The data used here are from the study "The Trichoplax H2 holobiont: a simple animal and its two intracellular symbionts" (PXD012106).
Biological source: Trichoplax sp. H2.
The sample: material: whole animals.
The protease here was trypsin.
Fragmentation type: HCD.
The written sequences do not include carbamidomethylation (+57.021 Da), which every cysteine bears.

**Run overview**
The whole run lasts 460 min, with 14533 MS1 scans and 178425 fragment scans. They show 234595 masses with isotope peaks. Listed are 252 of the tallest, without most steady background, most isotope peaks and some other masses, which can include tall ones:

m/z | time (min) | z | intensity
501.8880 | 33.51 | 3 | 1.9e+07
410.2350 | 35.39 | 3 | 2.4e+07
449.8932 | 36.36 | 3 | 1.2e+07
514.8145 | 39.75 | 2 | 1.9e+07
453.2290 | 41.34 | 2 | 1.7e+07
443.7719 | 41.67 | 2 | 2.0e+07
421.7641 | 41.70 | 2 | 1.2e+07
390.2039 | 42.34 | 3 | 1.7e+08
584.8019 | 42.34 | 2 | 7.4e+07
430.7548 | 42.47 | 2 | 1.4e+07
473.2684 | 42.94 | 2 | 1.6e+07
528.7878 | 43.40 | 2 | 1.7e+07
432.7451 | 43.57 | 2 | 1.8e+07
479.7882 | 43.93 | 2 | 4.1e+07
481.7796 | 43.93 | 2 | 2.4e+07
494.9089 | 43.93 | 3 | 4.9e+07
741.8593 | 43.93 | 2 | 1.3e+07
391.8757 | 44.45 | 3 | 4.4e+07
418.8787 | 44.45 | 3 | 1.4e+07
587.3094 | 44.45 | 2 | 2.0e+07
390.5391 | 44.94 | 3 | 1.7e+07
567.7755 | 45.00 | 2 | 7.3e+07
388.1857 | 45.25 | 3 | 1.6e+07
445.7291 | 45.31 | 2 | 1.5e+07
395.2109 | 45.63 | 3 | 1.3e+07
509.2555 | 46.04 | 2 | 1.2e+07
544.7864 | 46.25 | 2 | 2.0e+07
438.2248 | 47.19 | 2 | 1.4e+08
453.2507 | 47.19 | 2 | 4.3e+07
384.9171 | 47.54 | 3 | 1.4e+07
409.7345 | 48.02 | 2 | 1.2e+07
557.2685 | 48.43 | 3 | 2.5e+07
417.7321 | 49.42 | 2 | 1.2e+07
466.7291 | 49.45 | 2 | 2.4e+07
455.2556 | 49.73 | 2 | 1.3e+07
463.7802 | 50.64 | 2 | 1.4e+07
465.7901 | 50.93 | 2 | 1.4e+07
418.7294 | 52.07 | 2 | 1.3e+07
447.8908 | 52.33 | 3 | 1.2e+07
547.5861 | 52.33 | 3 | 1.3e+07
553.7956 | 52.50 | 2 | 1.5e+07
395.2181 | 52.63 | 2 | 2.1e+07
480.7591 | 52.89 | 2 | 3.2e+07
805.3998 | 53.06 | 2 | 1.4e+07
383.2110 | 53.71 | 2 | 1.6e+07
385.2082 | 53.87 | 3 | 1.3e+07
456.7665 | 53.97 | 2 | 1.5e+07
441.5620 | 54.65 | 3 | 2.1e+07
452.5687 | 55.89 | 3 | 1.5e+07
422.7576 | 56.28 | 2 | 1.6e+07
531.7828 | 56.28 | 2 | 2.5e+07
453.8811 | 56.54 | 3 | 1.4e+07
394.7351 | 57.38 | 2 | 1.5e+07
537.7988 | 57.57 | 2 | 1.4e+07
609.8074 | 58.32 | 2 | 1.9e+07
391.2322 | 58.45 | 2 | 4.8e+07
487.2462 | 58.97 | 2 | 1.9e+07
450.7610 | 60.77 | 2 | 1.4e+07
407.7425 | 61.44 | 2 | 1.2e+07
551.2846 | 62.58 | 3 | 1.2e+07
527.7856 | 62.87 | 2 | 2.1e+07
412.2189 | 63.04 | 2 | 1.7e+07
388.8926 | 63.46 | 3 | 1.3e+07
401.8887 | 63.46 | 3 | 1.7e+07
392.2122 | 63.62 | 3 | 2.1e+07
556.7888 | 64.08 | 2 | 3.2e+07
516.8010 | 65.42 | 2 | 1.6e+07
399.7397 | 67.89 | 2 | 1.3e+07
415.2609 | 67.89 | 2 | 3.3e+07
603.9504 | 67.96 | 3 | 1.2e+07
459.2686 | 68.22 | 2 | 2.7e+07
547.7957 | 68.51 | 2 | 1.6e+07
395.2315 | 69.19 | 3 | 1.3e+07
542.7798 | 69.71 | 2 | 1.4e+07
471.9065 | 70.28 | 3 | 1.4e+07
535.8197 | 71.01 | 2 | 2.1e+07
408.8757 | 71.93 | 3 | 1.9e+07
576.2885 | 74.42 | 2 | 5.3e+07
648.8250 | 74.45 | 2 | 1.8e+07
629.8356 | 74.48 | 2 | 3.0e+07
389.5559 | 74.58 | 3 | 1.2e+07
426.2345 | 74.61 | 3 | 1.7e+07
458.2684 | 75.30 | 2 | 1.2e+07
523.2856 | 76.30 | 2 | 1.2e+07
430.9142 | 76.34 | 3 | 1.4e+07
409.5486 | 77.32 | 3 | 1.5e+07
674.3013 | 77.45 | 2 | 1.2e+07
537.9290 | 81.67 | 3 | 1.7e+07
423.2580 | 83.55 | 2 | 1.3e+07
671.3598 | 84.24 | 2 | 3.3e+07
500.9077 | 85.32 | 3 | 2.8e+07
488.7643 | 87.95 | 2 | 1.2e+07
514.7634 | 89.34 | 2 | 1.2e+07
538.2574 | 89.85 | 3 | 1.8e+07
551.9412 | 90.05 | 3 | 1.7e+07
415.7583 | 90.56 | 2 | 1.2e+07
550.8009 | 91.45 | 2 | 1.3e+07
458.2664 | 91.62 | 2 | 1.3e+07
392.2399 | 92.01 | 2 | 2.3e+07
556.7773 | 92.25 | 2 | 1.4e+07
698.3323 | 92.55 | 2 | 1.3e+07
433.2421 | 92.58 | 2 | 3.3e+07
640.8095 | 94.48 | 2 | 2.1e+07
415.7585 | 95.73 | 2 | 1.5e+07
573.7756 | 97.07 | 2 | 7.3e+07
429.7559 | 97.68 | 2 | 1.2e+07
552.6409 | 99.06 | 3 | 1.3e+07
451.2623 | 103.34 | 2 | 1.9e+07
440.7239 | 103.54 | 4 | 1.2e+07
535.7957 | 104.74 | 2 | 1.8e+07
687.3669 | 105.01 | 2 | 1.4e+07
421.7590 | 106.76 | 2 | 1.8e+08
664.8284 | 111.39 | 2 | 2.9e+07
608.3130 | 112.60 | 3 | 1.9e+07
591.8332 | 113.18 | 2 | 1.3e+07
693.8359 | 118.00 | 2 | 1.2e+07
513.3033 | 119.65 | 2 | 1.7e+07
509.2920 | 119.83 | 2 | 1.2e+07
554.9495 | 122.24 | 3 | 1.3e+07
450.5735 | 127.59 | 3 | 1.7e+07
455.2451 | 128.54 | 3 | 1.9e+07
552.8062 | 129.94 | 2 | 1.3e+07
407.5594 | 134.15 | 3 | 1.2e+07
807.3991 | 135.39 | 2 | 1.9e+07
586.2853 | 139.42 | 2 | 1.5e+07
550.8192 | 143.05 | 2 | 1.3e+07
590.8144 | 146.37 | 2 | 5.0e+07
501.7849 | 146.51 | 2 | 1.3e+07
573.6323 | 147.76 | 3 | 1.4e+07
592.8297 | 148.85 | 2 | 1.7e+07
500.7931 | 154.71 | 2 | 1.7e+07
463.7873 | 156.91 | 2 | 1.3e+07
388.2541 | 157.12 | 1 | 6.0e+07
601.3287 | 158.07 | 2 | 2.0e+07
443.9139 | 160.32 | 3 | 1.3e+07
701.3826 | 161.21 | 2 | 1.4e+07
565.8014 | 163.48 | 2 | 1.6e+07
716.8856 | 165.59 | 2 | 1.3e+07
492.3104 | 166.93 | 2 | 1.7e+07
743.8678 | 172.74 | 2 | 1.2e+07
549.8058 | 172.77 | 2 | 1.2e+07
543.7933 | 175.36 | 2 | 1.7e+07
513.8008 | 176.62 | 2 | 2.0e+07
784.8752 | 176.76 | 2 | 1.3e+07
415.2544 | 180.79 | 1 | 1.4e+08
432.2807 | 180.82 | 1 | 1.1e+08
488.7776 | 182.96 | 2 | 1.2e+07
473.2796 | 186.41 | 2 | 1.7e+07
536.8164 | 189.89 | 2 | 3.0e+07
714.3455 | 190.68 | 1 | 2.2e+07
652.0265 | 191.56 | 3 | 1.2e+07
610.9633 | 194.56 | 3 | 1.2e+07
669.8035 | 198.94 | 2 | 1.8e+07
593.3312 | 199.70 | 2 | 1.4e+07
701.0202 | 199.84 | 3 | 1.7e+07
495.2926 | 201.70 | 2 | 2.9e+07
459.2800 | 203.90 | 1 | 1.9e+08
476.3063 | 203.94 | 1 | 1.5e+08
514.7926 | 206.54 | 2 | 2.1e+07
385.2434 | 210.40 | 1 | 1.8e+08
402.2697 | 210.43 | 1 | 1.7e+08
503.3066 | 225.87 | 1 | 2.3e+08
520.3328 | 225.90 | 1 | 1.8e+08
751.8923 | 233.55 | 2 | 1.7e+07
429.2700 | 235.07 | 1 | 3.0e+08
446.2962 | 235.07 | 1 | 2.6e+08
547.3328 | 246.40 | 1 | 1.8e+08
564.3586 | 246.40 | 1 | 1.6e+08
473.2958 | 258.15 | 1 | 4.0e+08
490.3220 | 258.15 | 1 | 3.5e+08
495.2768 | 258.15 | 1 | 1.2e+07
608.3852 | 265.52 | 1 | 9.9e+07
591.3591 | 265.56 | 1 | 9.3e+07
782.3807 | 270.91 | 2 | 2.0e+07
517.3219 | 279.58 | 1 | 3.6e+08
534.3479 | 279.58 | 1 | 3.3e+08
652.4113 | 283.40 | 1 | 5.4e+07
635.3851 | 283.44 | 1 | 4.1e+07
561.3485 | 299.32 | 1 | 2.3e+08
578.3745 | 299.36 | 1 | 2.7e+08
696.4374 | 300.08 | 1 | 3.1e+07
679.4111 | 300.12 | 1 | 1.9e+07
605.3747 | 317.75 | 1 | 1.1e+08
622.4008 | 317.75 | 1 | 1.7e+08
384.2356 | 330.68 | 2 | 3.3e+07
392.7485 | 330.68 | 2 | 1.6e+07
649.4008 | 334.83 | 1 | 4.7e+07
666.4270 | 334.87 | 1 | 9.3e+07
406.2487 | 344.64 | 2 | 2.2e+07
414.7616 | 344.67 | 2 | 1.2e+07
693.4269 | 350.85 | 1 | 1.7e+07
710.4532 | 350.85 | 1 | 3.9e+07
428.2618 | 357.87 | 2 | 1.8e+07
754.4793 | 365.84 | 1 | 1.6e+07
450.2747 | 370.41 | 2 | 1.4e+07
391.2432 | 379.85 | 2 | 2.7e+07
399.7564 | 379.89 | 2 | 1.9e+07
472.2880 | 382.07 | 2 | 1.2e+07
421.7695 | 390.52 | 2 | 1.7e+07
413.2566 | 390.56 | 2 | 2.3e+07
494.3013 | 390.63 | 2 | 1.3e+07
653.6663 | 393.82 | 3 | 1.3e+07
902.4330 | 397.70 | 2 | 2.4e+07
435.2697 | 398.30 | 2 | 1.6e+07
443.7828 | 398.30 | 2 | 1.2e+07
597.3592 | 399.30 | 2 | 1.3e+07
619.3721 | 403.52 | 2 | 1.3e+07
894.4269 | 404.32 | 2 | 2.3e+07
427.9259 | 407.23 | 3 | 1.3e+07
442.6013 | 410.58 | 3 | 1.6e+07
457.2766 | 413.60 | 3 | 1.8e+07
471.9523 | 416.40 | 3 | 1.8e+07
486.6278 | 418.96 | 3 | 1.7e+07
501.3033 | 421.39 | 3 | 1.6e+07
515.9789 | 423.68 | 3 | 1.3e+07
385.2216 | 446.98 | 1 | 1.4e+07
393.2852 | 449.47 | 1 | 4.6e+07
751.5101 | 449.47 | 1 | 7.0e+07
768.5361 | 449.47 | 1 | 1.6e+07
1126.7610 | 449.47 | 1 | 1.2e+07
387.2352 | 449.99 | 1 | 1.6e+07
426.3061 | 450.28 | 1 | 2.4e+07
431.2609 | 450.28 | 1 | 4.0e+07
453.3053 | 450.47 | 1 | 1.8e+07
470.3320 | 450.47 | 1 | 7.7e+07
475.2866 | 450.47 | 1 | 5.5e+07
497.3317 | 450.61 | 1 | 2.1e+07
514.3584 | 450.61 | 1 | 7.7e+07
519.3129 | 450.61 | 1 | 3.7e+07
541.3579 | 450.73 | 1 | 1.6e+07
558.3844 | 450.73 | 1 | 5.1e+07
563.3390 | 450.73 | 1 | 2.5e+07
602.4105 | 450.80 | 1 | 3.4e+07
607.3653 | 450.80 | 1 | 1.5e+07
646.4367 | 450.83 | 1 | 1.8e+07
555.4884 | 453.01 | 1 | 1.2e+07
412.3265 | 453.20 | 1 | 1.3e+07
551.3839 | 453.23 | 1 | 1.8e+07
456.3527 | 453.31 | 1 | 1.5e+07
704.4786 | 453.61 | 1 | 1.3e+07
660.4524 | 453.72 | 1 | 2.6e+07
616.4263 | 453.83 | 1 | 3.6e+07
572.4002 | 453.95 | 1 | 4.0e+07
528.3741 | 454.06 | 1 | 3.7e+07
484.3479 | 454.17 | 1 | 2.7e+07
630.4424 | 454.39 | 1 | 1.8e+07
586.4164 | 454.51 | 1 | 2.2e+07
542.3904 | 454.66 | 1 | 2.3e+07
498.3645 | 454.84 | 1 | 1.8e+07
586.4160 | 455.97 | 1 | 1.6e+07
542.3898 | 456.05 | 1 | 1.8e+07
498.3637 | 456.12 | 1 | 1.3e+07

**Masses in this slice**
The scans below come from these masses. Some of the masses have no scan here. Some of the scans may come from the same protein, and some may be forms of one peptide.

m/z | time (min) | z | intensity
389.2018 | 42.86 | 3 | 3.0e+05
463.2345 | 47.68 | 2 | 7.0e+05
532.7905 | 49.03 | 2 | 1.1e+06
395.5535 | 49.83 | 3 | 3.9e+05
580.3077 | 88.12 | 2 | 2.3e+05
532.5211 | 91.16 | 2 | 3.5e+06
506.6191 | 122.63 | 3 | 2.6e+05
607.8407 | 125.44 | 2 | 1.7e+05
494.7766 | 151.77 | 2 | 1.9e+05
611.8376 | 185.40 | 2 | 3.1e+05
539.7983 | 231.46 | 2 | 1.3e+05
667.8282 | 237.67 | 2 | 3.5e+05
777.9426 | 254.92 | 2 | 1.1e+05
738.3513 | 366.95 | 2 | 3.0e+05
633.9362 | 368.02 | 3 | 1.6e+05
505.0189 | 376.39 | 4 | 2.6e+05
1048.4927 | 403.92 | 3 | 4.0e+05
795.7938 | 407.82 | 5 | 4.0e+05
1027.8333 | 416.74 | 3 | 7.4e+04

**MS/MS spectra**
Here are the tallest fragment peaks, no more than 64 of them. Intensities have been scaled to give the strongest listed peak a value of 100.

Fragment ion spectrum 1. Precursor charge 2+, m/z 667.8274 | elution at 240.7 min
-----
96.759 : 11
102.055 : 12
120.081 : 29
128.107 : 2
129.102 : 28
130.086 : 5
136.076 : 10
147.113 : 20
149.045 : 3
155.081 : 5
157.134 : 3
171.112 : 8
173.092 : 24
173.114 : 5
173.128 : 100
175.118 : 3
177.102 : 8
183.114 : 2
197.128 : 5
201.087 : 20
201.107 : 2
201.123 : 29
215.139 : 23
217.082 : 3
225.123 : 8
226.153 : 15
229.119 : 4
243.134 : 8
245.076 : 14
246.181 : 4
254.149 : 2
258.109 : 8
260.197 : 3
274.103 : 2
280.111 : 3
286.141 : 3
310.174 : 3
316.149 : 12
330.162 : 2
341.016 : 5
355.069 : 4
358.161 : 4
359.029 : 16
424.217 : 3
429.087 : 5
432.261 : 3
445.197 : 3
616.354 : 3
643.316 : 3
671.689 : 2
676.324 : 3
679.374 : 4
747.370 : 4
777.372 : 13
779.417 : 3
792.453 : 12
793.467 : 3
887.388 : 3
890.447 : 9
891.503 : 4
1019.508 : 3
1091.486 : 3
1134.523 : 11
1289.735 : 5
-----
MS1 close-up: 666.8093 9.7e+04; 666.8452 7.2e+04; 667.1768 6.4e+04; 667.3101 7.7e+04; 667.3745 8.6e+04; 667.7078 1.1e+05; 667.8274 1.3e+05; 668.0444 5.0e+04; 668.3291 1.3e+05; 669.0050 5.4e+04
Peak annotations: a2 173.128 | b2 201.123 | y1-H2O 129.102 | y1 147.113 | y6 777.372 | E immonium 102.055 | b3 316.149 | y9 1134.523 | y7 890.447 | y1-NH3 130.086 | y2 246.181 | LDE internal 358.161 | y3 432.261 | y8 1019.508 | y5 676.324 | b4 445.197 | b2-H2O 183.114
Possible sequences:
1. SLDELTDEWVK	0.99
From: ADF-H domain-containing protein (TRIADDRAFT_61212, B3SAC4, Trichoplax adhaerens)

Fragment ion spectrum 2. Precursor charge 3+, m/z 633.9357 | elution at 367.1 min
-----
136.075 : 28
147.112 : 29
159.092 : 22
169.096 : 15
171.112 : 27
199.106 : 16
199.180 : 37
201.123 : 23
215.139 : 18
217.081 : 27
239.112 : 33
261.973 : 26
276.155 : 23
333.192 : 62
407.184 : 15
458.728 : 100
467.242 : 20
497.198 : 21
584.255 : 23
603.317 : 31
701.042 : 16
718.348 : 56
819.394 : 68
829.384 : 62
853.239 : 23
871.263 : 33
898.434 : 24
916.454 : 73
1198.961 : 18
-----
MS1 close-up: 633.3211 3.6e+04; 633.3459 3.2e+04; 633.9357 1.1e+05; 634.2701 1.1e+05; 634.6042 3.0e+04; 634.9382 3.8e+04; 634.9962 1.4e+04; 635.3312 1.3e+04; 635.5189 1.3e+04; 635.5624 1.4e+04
Peak annotations: none
Possible sequences: unidentified

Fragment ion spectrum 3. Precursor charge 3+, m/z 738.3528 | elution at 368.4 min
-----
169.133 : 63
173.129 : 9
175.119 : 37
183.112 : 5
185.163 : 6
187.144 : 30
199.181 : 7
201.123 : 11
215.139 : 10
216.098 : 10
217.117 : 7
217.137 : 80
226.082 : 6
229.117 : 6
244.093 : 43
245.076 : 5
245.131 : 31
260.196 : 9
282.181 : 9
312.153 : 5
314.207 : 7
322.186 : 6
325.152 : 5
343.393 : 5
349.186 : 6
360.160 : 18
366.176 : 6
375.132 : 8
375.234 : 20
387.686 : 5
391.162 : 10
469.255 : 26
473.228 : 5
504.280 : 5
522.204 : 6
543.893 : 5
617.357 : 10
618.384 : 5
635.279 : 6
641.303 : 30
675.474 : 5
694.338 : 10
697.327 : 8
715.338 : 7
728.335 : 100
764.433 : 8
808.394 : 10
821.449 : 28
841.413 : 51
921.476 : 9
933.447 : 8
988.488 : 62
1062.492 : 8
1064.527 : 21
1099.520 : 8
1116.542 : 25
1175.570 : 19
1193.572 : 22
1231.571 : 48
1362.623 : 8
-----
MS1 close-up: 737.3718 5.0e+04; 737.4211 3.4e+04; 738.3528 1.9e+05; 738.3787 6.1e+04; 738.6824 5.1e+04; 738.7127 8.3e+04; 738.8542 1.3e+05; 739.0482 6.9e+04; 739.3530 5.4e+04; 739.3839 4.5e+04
Peak annotations: none
Possible sequences: none found
Several fragments fit a peptide of similar m/z: LHDINSQLVEDQGFLESLR (3+), giving y1 175.119 | b3 366.176 | y3 375.234 | y4 504.280 | y5 617.357 | y6 764.433 | b7 808.394 | y7 821.449 | b8 921.476 | y10 1193.572

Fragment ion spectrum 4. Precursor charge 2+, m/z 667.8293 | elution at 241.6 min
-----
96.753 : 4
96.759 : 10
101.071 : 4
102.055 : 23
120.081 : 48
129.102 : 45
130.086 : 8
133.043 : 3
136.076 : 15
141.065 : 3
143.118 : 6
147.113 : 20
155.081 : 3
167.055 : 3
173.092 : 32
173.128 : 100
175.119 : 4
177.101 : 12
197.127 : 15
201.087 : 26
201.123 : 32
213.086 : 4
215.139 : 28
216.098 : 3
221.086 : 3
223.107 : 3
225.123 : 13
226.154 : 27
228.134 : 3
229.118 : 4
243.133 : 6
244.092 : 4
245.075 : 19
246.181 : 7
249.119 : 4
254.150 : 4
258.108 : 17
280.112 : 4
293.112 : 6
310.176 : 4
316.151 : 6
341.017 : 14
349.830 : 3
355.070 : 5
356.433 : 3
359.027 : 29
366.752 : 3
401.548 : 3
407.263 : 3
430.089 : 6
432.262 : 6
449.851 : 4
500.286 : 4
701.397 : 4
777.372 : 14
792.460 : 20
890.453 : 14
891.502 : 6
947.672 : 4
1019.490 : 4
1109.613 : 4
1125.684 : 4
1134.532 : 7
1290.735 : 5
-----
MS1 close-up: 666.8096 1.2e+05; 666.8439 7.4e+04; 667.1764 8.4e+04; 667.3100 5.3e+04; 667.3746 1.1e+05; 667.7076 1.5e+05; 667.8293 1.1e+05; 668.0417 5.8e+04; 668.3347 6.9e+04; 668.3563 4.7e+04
Same precursor as scan 1. The peaks in common include scan 1's b3, y1, y2, y3, y6, y7, y8 and y9.
Peak annotations: a2 173.128 | y1-H2O 129.102 | b2 201.123 | E immonium 102.055 | y1 147.113 | y7 890.453 | y6 777.372 | y1-NH3 130.086 | y2 246.181 | y9 1134.532 | b3 316.151 | y3 432.262 | y8 1019.490
Possible sequences:
1. SLDELTDEWVK	0.99
From: ADF-H domain-containing protein (TRIADDRAFT_61212, B3SAC4, Trichoplax adhaerens)

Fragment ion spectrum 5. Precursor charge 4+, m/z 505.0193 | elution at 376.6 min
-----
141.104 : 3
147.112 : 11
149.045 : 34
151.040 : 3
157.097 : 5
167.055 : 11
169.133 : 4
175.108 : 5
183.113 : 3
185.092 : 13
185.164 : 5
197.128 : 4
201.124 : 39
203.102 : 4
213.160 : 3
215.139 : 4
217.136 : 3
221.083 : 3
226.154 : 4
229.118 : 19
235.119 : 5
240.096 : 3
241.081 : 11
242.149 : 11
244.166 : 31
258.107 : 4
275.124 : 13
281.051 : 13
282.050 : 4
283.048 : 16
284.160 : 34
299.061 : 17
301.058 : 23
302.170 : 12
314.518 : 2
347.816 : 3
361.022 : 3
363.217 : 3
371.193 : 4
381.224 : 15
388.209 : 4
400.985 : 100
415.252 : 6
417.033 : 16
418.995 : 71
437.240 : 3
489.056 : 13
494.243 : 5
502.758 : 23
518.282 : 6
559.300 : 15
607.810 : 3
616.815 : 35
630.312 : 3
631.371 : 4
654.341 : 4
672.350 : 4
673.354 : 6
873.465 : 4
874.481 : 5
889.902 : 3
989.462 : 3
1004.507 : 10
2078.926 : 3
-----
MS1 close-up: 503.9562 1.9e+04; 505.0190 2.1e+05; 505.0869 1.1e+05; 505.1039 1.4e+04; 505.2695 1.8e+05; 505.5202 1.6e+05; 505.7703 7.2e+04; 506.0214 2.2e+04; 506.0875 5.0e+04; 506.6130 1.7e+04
Peak annotations: y10^2 616.815 | b3-H2O 284.160 | y2 244.166 | y8^2 502.758 | y3 381.224 | y9^2 559.300 | b2-H2O 185.092 | b3 302.170 | y1 147.112 | y8 1004.507 | y4 518.282 | b4 415.252 | y11^2 673.354 | a2 175.108 | y8-NH3^2 494.243 | y7 873.465 | b2 203.102 | b6-H2O 654.341 | y5 631.371 | LQE internal 371.193 | y2-H2O 226.154 | LHH internal 388.209 | b6 672.350 | y7^2 437.240 | y10-H2O^2 607.810
Possible sequences:
1. TTVLQEIDIMNQLHHPK	0.99
From: Protein kinase domain-containing protein (TRIADDRAFT_22731, B3RRX2, Trichoplax adhaerens)

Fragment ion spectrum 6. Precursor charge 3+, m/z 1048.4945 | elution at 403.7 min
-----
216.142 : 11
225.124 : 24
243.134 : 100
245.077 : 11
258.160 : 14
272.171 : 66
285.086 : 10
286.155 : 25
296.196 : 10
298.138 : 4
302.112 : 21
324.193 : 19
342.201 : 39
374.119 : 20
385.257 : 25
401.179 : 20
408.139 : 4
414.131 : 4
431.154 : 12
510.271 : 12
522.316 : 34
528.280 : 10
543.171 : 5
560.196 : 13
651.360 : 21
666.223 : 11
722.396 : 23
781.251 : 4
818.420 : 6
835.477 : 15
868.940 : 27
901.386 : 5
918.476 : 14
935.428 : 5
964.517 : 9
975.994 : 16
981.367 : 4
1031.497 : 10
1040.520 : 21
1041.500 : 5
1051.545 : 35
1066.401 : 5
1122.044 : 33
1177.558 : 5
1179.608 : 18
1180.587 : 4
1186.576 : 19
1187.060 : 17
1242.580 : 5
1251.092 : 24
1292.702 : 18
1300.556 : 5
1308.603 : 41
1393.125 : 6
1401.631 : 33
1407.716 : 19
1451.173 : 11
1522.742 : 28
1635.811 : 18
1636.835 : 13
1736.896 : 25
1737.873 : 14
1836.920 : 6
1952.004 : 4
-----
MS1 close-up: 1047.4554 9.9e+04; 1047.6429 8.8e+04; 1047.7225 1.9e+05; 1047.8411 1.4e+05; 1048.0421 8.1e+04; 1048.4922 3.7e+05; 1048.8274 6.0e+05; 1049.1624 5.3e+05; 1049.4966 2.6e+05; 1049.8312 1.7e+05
Peak annotations: b2 243.134 | y2 272.171 | y22^2 1308.603 | b3 342.201 | y9 1051.545 | y4 522.316 | y23^2 1401.631 | y19^2 1122.044 | y13 1522.742 | y15^2 868.940 | VW internal 286.155 | y3 385.257 | y15 1736.896 | b2-H2O 225.124 | y21^2 1251.092 | y6 722.396 | WD internal 302.112 | y18^2 1040.520 | y5 651.360 | VWD internal 401.179 | DEE internal 374.119 | y12 1407.716 | b3-H2O 324.193 | y20^2 1186.576 | y14 1635.811 | y11 1292.702 | y10 1179.608 | y17^2 975.994 | y7 835.477 | VW-CO internal 258.160 | y16^2 918.476 | WDEE internal 560.196 | b4-H2O 510.271 | WDE internal 431.154 | y24^2 1451.173 | DE internal 245.077 | b4 528.280 | y18-H2O^2 1031.497 | y8 964.517 | y23-NH3^2 1393.125 | y14^2 818.420 | y21-NH3^2 1242.580 | y20-H2O^2 1177.558 | b7 901.386 | YED internal 408.139
Possible sequences:
1. EIVWDEEYEDVTLDDLQSELAEHLPR	0.99
From: ADF-H domain-containing protein (TRIADDRAFT_61212, B3SAC4, Trichoplax adhaerens)

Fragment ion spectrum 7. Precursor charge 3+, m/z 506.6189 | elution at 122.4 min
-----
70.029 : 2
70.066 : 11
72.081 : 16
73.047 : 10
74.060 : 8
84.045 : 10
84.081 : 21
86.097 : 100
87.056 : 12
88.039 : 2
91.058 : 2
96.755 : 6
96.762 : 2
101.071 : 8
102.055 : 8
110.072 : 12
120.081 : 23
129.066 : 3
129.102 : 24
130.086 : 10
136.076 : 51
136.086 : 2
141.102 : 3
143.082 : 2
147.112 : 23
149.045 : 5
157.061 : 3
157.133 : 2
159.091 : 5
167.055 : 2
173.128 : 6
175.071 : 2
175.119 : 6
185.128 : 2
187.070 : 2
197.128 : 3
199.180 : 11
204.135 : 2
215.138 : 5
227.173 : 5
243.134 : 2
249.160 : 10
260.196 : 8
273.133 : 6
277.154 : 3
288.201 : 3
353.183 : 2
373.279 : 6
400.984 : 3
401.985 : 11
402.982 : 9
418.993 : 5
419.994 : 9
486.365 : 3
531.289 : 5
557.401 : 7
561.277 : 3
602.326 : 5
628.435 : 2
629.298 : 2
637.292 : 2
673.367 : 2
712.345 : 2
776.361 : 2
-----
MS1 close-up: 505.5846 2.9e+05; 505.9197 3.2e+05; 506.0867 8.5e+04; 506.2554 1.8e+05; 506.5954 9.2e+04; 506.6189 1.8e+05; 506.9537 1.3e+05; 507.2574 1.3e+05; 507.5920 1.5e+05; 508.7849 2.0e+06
Peak annotations: L/I immonium 86.097 | y1-H2O 129.102 | y1 147.112 | F immonium 120.081 | K-NH3 immonium 84.081 | N immonium 87.056 | y1-NH3 130.086 | E-H2O immonium 84.045 | y1^2 74.060 | E immonium 102.055 | Q immonium 101.071 | y2 260.196 | y5 557.401 | y3 373.279 | y4 486.365 | b4 561.277 | b6 776.361 | y6 628.435
Possible sequences:
1. FRQETNNAAILLK	0.99
From: ADF-H domain-containing protein (TRIADDRAFT_61212, B3SAC4, Trichoplax adhaerens)

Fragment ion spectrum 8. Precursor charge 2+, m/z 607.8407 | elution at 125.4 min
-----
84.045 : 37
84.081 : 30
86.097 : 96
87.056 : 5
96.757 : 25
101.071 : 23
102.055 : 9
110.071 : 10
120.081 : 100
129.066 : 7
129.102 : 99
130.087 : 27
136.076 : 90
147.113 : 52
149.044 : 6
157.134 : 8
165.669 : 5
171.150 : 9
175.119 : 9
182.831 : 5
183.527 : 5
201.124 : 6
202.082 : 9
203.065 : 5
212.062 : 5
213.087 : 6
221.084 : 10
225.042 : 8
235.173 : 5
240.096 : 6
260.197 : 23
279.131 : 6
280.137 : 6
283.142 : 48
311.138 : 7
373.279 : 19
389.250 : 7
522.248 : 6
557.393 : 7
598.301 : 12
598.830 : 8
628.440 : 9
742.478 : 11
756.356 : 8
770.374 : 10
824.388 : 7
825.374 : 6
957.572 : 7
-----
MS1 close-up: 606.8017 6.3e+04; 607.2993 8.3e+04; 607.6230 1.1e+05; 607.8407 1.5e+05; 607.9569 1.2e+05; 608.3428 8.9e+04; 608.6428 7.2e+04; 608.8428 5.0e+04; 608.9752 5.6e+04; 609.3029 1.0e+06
Compared with scan 7, the neutral mass is about 303.17 Da lighter. Shared peaks include that scan's y1, y2, y3, y5 and y6.
Peak annotations: y1-H2O 129.102 | L/I immonium 86.097 | y1 147.113 | E-H2O immonium 84.045 | K-NH3 immonium 84.081 | y1-NH3 130.087 | y2 260.197 | a1 101.071 | y3 373.279 | y7 742.478 | y6 628.440 | E immonium 102.055 | precursor-H2O^2 598.830 | y9 957.572 | b8-H2O 824.388 | y5 557.393 | b2-H2O 240.096 | b8-NH3 825.374 | N immonium 87.056
Possible sequences:
1. QETNNAAILLK	0.99
From: ADF-H domain-containing protein (TRIADDRAFT_61212, B3SAC4, Trichoplax adhaerens)

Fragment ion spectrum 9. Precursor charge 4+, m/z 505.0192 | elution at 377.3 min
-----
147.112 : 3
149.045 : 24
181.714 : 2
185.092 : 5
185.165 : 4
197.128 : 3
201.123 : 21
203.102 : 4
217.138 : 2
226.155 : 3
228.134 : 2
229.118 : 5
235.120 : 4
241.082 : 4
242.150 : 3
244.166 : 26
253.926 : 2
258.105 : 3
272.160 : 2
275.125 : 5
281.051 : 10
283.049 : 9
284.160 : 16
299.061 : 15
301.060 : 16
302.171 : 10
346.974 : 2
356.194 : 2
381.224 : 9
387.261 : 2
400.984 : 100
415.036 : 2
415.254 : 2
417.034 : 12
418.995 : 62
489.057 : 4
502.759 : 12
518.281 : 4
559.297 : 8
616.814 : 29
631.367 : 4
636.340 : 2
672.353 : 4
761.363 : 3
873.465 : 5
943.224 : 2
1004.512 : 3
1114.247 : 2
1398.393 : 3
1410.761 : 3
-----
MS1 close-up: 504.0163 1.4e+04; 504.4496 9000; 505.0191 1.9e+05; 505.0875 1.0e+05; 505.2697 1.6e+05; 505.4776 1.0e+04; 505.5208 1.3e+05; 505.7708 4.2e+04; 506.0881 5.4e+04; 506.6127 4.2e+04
The same precursor as scan 5. Recurring here: scan 5's y3, y4, y5, y7, y8, y8^2, y9^2 and y10^2.
Peak annotations: y10^2 616.814 | y2 244.166 | b3-H2O 284.160 | y8^2 502.759 | b3 302.171 | y3 381.224 | y9^2 559.297 | y7 873.465 | b2-H2O 185.092 | b6 672.353 | y4 518.281 | b2 203.102 | y5 631.367 | y2-H2O 226.155 | y1 147.112 | y8 1004.512 | NQL internal 356.194 | b4 415.254 | a4 387.261
Possible sequences:
1. TTVLQEIDIMNQLHHPK	0.99
From: Protein kinase domain-containing protein (TRIADDRAFT_22731, B3RRX2, Trichoplax adhaerens)

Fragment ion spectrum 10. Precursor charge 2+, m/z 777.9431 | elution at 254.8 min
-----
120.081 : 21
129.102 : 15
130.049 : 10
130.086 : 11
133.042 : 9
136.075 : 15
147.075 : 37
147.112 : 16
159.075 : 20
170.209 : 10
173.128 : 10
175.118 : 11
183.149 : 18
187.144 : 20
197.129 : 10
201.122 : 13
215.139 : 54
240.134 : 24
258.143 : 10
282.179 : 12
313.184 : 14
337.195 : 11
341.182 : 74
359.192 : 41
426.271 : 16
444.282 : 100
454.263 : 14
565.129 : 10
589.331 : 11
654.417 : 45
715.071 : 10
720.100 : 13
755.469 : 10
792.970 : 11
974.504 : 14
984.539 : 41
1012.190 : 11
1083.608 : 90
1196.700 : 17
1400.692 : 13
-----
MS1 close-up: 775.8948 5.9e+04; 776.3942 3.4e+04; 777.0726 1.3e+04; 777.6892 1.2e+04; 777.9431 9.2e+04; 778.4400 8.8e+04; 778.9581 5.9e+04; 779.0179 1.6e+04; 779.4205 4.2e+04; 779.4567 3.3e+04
Peak annotations: y4 444.282 | y10 1083.608 | b4-H2O 341.182 | LT internal 215.139 | y6 654.417 | b4 359.192 | y9 984.539 | b3-H2O 240.134 | LT-CO internal 187.144 | y11 1196.700 | y1 147.112 | y4-H2O 426.271 | y1-H2O 129.102 | b5-H2O 454.263 | SL internal 201.122 | y1-NH3 130.086 | b3 258.143 | y7 755.469 | LT-H2O internal 197.129 | SL-CO internal 173.128
Possible sequences:
1. GSLTIVNDTPLPSLK	0.99
From: Enoyl reductase (ER) domain-containing protein (TRIADDRAFT_23019, B3RR52, Trichoplax adhaerens)

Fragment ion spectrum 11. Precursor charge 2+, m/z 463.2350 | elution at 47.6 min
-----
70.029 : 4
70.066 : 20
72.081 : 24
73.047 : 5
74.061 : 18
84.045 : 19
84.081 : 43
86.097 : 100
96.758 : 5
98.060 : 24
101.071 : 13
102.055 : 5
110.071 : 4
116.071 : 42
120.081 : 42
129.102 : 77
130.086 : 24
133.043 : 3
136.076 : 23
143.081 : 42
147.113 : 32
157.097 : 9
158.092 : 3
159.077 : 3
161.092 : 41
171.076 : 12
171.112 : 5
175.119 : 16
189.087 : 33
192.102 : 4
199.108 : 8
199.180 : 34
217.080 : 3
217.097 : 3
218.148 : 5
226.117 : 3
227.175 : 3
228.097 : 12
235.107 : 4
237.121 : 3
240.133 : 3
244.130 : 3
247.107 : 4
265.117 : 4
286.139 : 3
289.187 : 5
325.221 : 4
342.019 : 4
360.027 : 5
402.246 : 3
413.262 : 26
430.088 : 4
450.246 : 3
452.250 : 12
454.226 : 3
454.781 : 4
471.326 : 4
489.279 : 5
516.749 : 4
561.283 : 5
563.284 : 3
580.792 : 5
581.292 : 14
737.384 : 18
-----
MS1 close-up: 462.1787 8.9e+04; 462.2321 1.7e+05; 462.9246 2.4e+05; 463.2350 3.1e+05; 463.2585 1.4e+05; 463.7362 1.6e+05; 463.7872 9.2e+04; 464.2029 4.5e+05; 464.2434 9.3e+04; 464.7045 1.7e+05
Peak annotations: y1-H2O 129.102 | K-NH3 immonium 84.081 | a2 161.092 | b2 189.087 | y1 147.113 | y1-NH3 130.086 | V immonium 72.081 | Y immonium 136.076 | E-H2O immonium 84.045 | y7 737.384 | T immonium 74.061 | y5 581.292 | y4 452.250 | b2-H2O 171.076 | b3-H2O 228.097 | E immonium 102.055 | y2 218.148 | y3 289.187 | y5-H2O 563.284 | precursor-H2O^2 454.226 | GVE internal 286.139
Possible sequences:
1. STGVEYAAK	0.99
From: Protein kinase domain-containing protein (TRIADDRAFT_22731, B3RRX2, Trichoplax adhaerens)

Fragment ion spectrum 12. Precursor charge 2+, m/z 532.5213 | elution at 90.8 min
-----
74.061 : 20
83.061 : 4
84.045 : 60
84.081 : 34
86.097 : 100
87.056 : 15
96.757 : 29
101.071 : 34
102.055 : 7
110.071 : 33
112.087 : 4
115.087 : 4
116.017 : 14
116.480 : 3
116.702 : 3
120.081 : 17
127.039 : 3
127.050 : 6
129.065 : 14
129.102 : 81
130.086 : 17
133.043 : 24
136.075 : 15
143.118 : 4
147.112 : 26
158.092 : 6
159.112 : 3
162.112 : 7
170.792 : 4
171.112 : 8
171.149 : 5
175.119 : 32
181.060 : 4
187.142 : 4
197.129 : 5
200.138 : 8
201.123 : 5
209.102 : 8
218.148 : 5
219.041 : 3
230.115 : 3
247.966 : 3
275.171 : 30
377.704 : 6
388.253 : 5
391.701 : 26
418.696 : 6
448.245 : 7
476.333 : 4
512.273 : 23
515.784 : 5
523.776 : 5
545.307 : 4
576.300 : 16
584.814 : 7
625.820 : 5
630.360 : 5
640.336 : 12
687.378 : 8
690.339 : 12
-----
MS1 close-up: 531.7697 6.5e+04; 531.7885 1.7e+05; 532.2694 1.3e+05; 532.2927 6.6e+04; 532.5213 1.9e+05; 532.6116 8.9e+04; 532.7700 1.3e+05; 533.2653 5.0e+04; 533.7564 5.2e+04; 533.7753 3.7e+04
Peak annotations: none
Possible sequences: not identified

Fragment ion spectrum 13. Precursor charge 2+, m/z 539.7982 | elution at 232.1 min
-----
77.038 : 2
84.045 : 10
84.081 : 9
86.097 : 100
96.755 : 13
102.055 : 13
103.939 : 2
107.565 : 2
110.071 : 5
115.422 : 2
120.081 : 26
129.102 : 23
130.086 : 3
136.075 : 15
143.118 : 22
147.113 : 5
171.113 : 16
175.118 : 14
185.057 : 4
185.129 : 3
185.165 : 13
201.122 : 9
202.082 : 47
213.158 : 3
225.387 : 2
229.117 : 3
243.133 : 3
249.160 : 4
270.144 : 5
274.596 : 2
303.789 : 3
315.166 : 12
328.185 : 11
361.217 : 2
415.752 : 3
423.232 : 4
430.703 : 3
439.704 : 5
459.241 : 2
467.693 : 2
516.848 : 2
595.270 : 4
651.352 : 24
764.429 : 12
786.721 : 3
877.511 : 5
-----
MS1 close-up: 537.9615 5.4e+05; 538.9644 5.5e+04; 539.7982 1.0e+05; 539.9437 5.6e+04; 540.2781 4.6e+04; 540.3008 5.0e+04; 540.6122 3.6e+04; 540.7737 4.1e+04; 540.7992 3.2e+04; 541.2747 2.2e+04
Peak annotations: L/I immonium 86.097 | b2 202.082 | F immonium 120.081 | y1 175.118 | b3 315.166 | y6 764.429 | LD-CO internal 201.122 | y7 877.511 | b2-NH3 185.057 | y3 423.232 | LD internal 229.117
Possible sequences:
1. SNLILDFTR	0.99
From: Enoyl reductase (ER) domain-containing protein (TRIADDRAFT_23019, B3RR52, Trichoplax adhaerens)

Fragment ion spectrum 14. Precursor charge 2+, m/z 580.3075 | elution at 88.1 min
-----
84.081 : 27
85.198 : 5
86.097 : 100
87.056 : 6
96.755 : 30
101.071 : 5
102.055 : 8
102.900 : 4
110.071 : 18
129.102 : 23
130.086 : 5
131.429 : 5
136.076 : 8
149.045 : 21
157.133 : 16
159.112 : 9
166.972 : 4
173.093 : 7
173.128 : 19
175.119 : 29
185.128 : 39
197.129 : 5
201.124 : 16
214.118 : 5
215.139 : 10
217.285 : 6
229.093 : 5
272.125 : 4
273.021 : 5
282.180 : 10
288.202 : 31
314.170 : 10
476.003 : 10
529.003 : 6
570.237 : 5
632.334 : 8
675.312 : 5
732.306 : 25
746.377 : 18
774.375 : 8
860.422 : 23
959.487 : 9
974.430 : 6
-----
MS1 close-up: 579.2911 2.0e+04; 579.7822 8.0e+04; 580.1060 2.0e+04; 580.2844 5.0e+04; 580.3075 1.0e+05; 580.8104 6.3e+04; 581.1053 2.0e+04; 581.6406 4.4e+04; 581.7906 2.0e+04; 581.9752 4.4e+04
Peak annotations: L/I immonium 86.097 | y2 288.202 | y1 175.119 | y7 860.422 | a2 173.128 | y6 746.377 | b2 201.124 | b3-H2O 282.180 | y8 959.487 | y5 632.334 | N immonium 87.056 | VN internal 214.118 | Q immonium 101.071 | NN internal 229.093
Possible sequences:
1. LSVNNTQDLR	0.99
From: non-specific serine/threonine protein kinase (TRIADDRAFT_24131, B3RVQ4, Trichoplax adhaerens)

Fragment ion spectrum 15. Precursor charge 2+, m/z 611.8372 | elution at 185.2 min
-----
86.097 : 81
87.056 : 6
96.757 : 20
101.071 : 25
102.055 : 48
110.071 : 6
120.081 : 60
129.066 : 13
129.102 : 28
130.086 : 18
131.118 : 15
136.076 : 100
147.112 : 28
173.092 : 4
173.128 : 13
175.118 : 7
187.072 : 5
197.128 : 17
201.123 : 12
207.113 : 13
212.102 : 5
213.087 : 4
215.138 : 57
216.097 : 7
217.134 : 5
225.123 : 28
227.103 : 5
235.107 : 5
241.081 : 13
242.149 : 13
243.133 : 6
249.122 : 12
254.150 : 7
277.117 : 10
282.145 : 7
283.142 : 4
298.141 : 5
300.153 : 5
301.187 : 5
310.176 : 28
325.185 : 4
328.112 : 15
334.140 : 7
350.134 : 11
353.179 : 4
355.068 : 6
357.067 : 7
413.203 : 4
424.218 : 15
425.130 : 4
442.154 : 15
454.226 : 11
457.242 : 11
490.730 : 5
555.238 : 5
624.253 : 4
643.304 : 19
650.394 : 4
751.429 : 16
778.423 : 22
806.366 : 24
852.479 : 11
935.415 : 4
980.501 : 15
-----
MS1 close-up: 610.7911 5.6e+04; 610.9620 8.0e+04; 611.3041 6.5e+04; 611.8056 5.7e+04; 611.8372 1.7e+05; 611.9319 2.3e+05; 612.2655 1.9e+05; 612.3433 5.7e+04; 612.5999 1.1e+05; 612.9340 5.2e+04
Peak annotations: Y immonium 136.076 | L/I immonium 86.097 | a2 215.138 | a1 102.055 | y1-H2O 129.102 | y2 310.176 | y1 147.112 | b2-H2O 225.123 | GA-CO internal 101.071 | y1-NH3 130.086 | y6 751.429 | y3 424.218 | GA internal 129.066 | LGA internal 242.149 | b5-H2O 454.226 | y7 852.479 | b3-H2O 282.145 | N immonium 87.056 | b2 243.133 | b3 300.153 | y5 650.394 | AT internal 173.092 | b4-H2O 353.179
Possible sequences:
1. ELGATTLINYK	0.99
From: Enoyl reductase (ER) domain-containing protein (TRIADDRAFT_23019, B3RR52, Trichoplax adhaerens)
Likely co-fragmented peptide: NPDDISQEEYGEFYK (3+), giving b2 212.102 | b4 442.154 | y3 457.242 | b5 555.238 | y5 643.304 | y6 806.366 | y7 935.415

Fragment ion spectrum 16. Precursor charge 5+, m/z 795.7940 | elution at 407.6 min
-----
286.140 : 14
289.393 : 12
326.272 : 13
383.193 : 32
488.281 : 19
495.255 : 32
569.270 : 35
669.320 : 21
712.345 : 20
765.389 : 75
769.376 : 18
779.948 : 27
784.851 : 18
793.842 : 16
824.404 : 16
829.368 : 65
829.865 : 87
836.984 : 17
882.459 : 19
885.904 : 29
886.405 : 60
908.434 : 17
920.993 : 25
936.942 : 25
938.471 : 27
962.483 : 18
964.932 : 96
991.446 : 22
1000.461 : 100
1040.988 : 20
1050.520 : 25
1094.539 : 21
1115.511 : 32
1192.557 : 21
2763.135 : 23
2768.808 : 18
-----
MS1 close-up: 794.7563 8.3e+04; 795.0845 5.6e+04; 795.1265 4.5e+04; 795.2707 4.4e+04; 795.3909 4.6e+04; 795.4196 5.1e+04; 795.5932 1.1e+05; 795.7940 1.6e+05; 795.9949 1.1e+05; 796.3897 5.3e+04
Peak annotations: y18^2 1000.461 | y17^2 964.932 | y14^2 M+1 829.865 | b6 765.389 | y14^2 829.368 | y15^2 M+1 886.405 | b4 569.270 | y4 495.255 | b6^2 383.193 | y15^2 885.904 | y18-H2O^2 991.446 | y22^2 1192.557 | y19-H2O^2 1040.988 | y7 882.459 | y6 769.376 | y13-H2O^2 784.851 | y13^2 793.842 | VGE internal 286.140
Possible sequences:
1. YNKYPVPVGESEILGVEVAGTIAEMDEEALHHSNFK picked at isotope +2	0.90
From: Enoyl reductase (ER) domain-containing protein (TRIADDRAFT_23019, B3RR52, Trichoplax adhaerens)

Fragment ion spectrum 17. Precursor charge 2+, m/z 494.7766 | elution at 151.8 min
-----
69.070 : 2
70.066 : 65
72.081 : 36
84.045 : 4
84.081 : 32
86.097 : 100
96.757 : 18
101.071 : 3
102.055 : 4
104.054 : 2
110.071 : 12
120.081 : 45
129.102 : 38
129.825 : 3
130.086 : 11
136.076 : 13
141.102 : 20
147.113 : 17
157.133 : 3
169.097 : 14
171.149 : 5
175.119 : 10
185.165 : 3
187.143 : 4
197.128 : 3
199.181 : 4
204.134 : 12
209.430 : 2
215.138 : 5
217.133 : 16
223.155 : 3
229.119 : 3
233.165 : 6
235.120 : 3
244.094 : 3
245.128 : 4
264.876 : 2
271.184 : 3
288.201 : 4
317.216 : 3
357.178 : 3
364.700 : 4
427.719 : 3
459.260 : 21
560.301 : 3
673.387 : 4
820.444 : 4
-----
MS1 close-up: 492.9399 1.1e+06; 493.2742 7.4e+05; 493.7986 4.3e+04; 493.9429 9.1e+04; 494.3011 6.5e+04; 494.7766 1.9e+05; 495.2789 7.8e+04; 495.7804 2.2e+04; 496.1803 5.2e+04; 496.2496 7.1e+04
Peak annotations: L/I immonium 86.097 | P immonium 70.066 | F immonium 120.081 | y1-H2O 129.102 | K-NH3 immonium 84.081 | y8^2 459.260 | a2 141.102 | y1 147.113 | PF-CO internal 217.133 | b2 169.097 | y2 204.134 | y1-NH3 130.086 | PF internal 245.128 | y6 673.387 | E-H2O immonium 84.045 | E immonium 102.055 | y7 820.444 | INE internal 357.178 | y5 560.301 | NE internal 244.094 | y3 317.216
Possible sequences:
1. APFINEIGK	0.99
From: MAGUK p55 subfamily member 5 (TRIADDRAFT_52734, B3RK67, Trichoplax adhaerens)

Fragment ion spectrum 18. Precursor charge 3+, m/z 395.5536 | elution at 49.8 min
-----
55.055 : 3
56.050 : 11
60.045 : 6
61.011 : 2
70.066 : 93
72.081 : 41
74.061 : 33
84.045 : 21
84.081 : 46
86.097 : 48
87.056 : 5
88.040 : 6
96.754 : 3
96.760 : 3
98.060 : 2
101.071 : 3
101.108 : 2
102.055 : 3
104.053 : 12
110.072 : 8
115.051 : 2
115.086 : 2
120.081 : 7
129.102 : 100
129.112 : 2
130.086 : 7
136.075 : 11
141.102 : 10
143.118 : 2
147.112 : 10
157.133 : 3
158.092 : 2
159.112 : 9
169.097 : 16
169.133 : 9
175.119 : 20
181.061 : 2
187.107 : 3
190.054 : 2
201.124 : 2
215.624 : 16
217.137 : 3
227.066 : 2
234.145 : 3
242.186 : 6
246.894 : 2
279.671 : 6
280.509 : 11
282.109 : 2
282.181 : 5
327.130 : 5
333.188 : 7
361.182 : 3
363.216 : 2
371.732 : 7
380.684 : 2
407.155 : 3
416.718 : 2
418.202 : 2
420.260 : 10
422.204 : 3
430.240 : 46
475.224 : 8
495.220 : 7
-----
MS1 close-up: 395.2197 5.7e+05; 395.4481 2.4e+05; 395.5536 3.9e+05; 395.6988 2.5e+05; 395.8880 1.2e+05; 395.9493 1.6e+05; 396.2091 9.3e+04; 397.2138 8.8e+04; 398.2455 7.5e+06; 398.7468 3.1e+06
Peak annotations: y1-H2O 129.102 | b4 430.240 | K-NH3 immonium 84.081 | V immonium 72.081 | y1^2 74.061 | b4^2 215.624 | M immonium 104.053 | y1 147.112 | y1-NH3 130.086 | F immonium 120.081 | b5^2 279.671 | S immonium 60.045 | R immonium 129.112 | K immonium 101.108
Possible sequences:
1. TTARKFVSM[Oxidation]K	0.70
From: Uncharacterized protein (TRIADDRAFT_61612, B3SBG8, Trichoplax adhaerens), if the peptide is right

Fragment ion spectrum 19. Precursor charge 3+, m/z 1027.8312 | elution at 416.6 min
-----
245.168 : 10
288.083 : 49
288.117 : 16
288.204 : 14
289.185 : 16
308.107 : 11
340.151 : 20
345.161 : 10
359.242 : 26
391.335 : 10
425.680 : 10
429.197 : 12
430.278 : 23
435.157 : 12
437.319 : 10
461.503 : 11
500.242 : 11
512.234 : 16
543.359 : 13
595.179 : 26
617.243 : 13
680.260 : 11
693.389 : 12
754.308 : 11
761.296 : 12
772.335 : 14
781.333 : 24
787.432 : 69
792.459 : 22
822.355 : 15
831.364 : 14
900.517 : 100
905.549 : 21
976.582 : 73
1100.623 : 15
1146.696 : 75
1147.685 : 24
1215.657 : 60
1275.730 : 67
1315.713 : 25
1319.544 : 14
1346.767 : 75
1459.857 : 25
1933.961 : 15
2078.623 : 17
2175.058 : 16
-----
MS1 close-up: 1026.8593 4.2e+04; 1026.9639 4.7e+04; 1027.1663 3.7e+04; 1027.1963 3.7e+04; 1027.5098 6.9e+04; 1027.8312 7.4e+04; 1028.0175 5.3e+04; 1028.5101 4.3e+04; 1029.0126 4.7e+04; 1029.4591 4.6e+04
Peak annotations: b14^2 787.432 | y4 512.234 | y6 822.355 | y12^2 754.308
Possible sequences:
1. GAAETFEMILRILKTHQGM[Oxidation]DYFDYSK picked at isotope +1	0.25
2. GAAETFEM[Oxidation]ILRILKTHQGMDYFDYSK picked at isotope +1	0.05
Too few site-determining ions to place the modification firmly.
From: General transcription factor 3C polypeptide 3 (TRIADDRAFT_58003, B3S2F1, Trichoplax adhaerens), if the peptide is right

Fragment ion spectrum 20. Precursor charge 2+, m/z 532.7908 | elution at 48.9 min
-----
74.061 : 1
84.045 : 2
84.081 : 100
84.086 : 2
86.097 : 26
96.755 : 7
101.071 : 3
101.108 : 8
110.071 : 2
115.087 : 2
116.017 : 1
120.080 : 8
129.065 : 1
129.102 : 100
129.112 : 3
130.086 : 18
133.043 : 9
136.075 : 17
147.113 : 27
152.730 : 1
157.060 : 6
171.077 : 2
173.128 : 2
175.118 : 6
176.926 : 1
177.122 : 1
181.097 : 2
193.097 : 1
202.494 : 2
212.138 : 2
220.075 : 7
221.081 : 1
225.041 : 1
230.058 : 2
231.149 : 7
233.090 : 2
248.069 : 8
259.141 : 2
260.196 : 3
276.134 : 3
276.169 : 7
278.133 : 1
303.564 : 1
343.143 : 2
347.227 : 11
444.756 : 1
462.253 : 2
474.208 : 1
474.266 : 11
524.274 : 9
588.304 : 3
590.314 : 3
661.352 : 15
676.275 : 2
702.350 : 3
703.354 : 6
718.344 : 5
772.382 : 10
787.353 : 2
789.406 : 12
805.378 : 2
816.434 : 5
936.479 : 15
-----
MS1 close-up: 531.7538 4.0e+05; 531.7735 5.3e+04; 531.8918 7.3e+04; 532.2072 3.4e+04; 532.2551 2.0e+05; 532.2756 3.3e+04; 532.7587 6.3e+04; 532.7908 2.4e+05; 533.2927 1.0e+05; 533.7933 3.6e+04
Peak annotations: y1-H2O 129.102 | K-NH3 immonium 84.081 | y1 147.113 | L/I immonium 86.097 | y1-NH3 130.086 | y8 936.479 | y6 661.352 | y7 789.406 | y3 347.227 | y7-NH3 772.382 | precursor-NH3^2 524.274 | F immonium 120.080 | a1 101.108 | b2 276.169 | b6 718.344 | Q immonium 101.071 | y2 260.196 | y5 590.314 | y4 462.253 | b7 805.378 | Q-NH3 immonium 84.045 | b2-NH3 259.141
Possible sequences:
1. KFQAQDSLK	0.99
From: Protein kinase domain-containing protein (TRIADDRAFT_22731, B3RRX2, Trichoplax adhaerens)

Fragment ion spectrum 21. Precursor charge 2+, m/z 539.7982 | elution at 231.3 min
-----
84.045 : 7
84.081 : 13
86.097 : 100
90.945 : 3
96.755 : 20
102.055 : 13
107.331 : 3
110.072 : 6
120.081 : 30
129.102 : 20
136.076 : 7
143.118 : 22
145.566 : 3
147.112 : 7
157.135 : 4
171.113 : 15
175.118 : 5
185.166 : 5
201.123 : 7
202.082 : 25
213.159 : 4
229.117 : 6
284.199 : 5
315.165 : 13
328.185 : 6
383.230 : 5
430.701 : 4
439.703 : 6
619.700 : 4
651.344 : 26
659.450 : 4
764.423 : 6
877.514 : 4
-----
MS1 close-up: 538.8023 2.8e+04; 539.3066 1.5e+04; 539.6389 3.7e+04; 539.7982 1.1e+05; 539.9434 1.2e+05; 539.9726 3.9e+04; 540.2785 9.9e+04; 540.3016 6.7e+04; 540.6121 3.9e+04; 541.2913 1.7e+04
The same precursor as scan 13. Shared peaks include that scan's b2, b3, y1, y6 and y7.
Peak annotations: L/I immonium 86.097 | F immonium 120.081 | y5 651.344 | b2 202.082 | b3 315.165 | LD-CO internal 201.123 | y6 764.423 | LD internal 229.117 | y1 175.118 | y7 877.514
Possible sequences:
1. SNLILDFTR	0.98
From: Enoyl reductase (ER) domain-containing protein (TRIADDRAFT_23019, B3RR52, Trichoplax adhaerens)

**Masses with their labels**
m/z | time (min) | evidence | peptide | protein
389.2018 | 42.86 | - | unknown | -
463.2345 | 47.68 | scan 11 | STGVEYAAK | Protein kinase domain-containing protein (B3RRX2)
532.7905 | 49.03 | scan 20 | KFQAQDSLK | Protein kinase domain-containing protein (B3RRX2)
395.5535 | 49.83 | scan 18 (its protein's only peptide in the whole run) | TTARKFVSM[Oxidation]K (uncertain) | Uncharacterized protein (B3SBG8), if the peptide is right (rests on one peptide)
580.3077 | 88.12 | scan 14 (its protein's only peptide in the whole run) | LSVNNTQDLR | non-specific serine/threonine protein kinase (B3RVQ4) (rests on one peptide)
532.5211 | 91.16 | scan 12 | unknown | -
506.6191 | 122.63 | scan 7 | FRQETNNAAILLK | ADF-H domain-containing protein (B3SAC4)
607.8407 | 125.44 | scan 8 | QETNNAAILLK | ADF-H domain-containing protein (B3SAC4)
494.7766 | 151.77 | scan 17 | APFINEIGK | MAGUK p55 subfamily member 5 (B3RK67)
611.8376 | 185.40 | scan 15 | ELGATTLINYK | Enoyl reductase (ER) domain-containing protein (B3RR52)
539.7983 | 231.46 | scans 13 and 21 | SNLILDFTR | Enoyl reductase (ER) domain-containing protein (B3RR52)
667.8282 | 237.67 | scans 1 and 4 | SLDELTDEWVK | ADF-H domain-containing protein (B3SAC4)
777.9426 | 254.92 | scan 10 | GSLTIVNDTPLPSLK | Enoyl reductase (ER) domain-containing protein (B3RR52)
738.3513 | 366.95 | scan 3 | unknown | -
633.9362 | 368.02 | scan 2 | unknown | -
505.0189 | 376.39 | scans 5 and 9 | TTVLQEIDIMNQLHHPK | Protein kinase domain-containing protein (B3RRX2)
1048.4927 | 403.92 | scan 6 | EIVWDEEYEDVTLDDLQSELAEHLPR | ADF-H domain-containing protein (B3SAC4)
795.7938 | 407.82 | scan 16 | YNKYPVPVGESEILGVEVAGTIAEMDEEALHHSNFK picked at isotope +2 | Enoyl reductase (ER) domain-containing protein (B3RR52)
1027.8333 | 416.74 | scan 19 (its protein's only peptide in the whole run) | GAAETFEMILRILKTHQGM[Oxidation]DYFDYSK picked at isotope +1 (only a guess) | General transcription factor 3C polypeptide 3 (B3S2F1), if the peptide is right (rests on one peptide)

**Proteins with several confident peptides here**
- Scans 1, 4, 6, 7 and 8: 4 peptides of ADF-H domain-containing protein (TRIADDRAFT_61212, B3SAC4, Trichoplax adhaerens). These scans cover residues 89-101, 108-133 and 191-201 of its 208 residues.
- Scans 5, 9, 11 and 20: 3 peptides of Protein kinase domain-containing protein (TRIADDRAFT_22731, B3RRX2, Trichoplax adhaerens). These scans cover residues 14-22, 32-48 and 138-146 of its 239 residues.
- Scans 10, 13, 15, 16 and 21: 4 peptides of Enoyl reductase (ER) domain-containing protein (TRIADDRAFT_23019, B3RR52, Trichoplax adhaerens). These scans cover residues 10-24, 46-81, 184-194 and 278-286 of its 330 residues.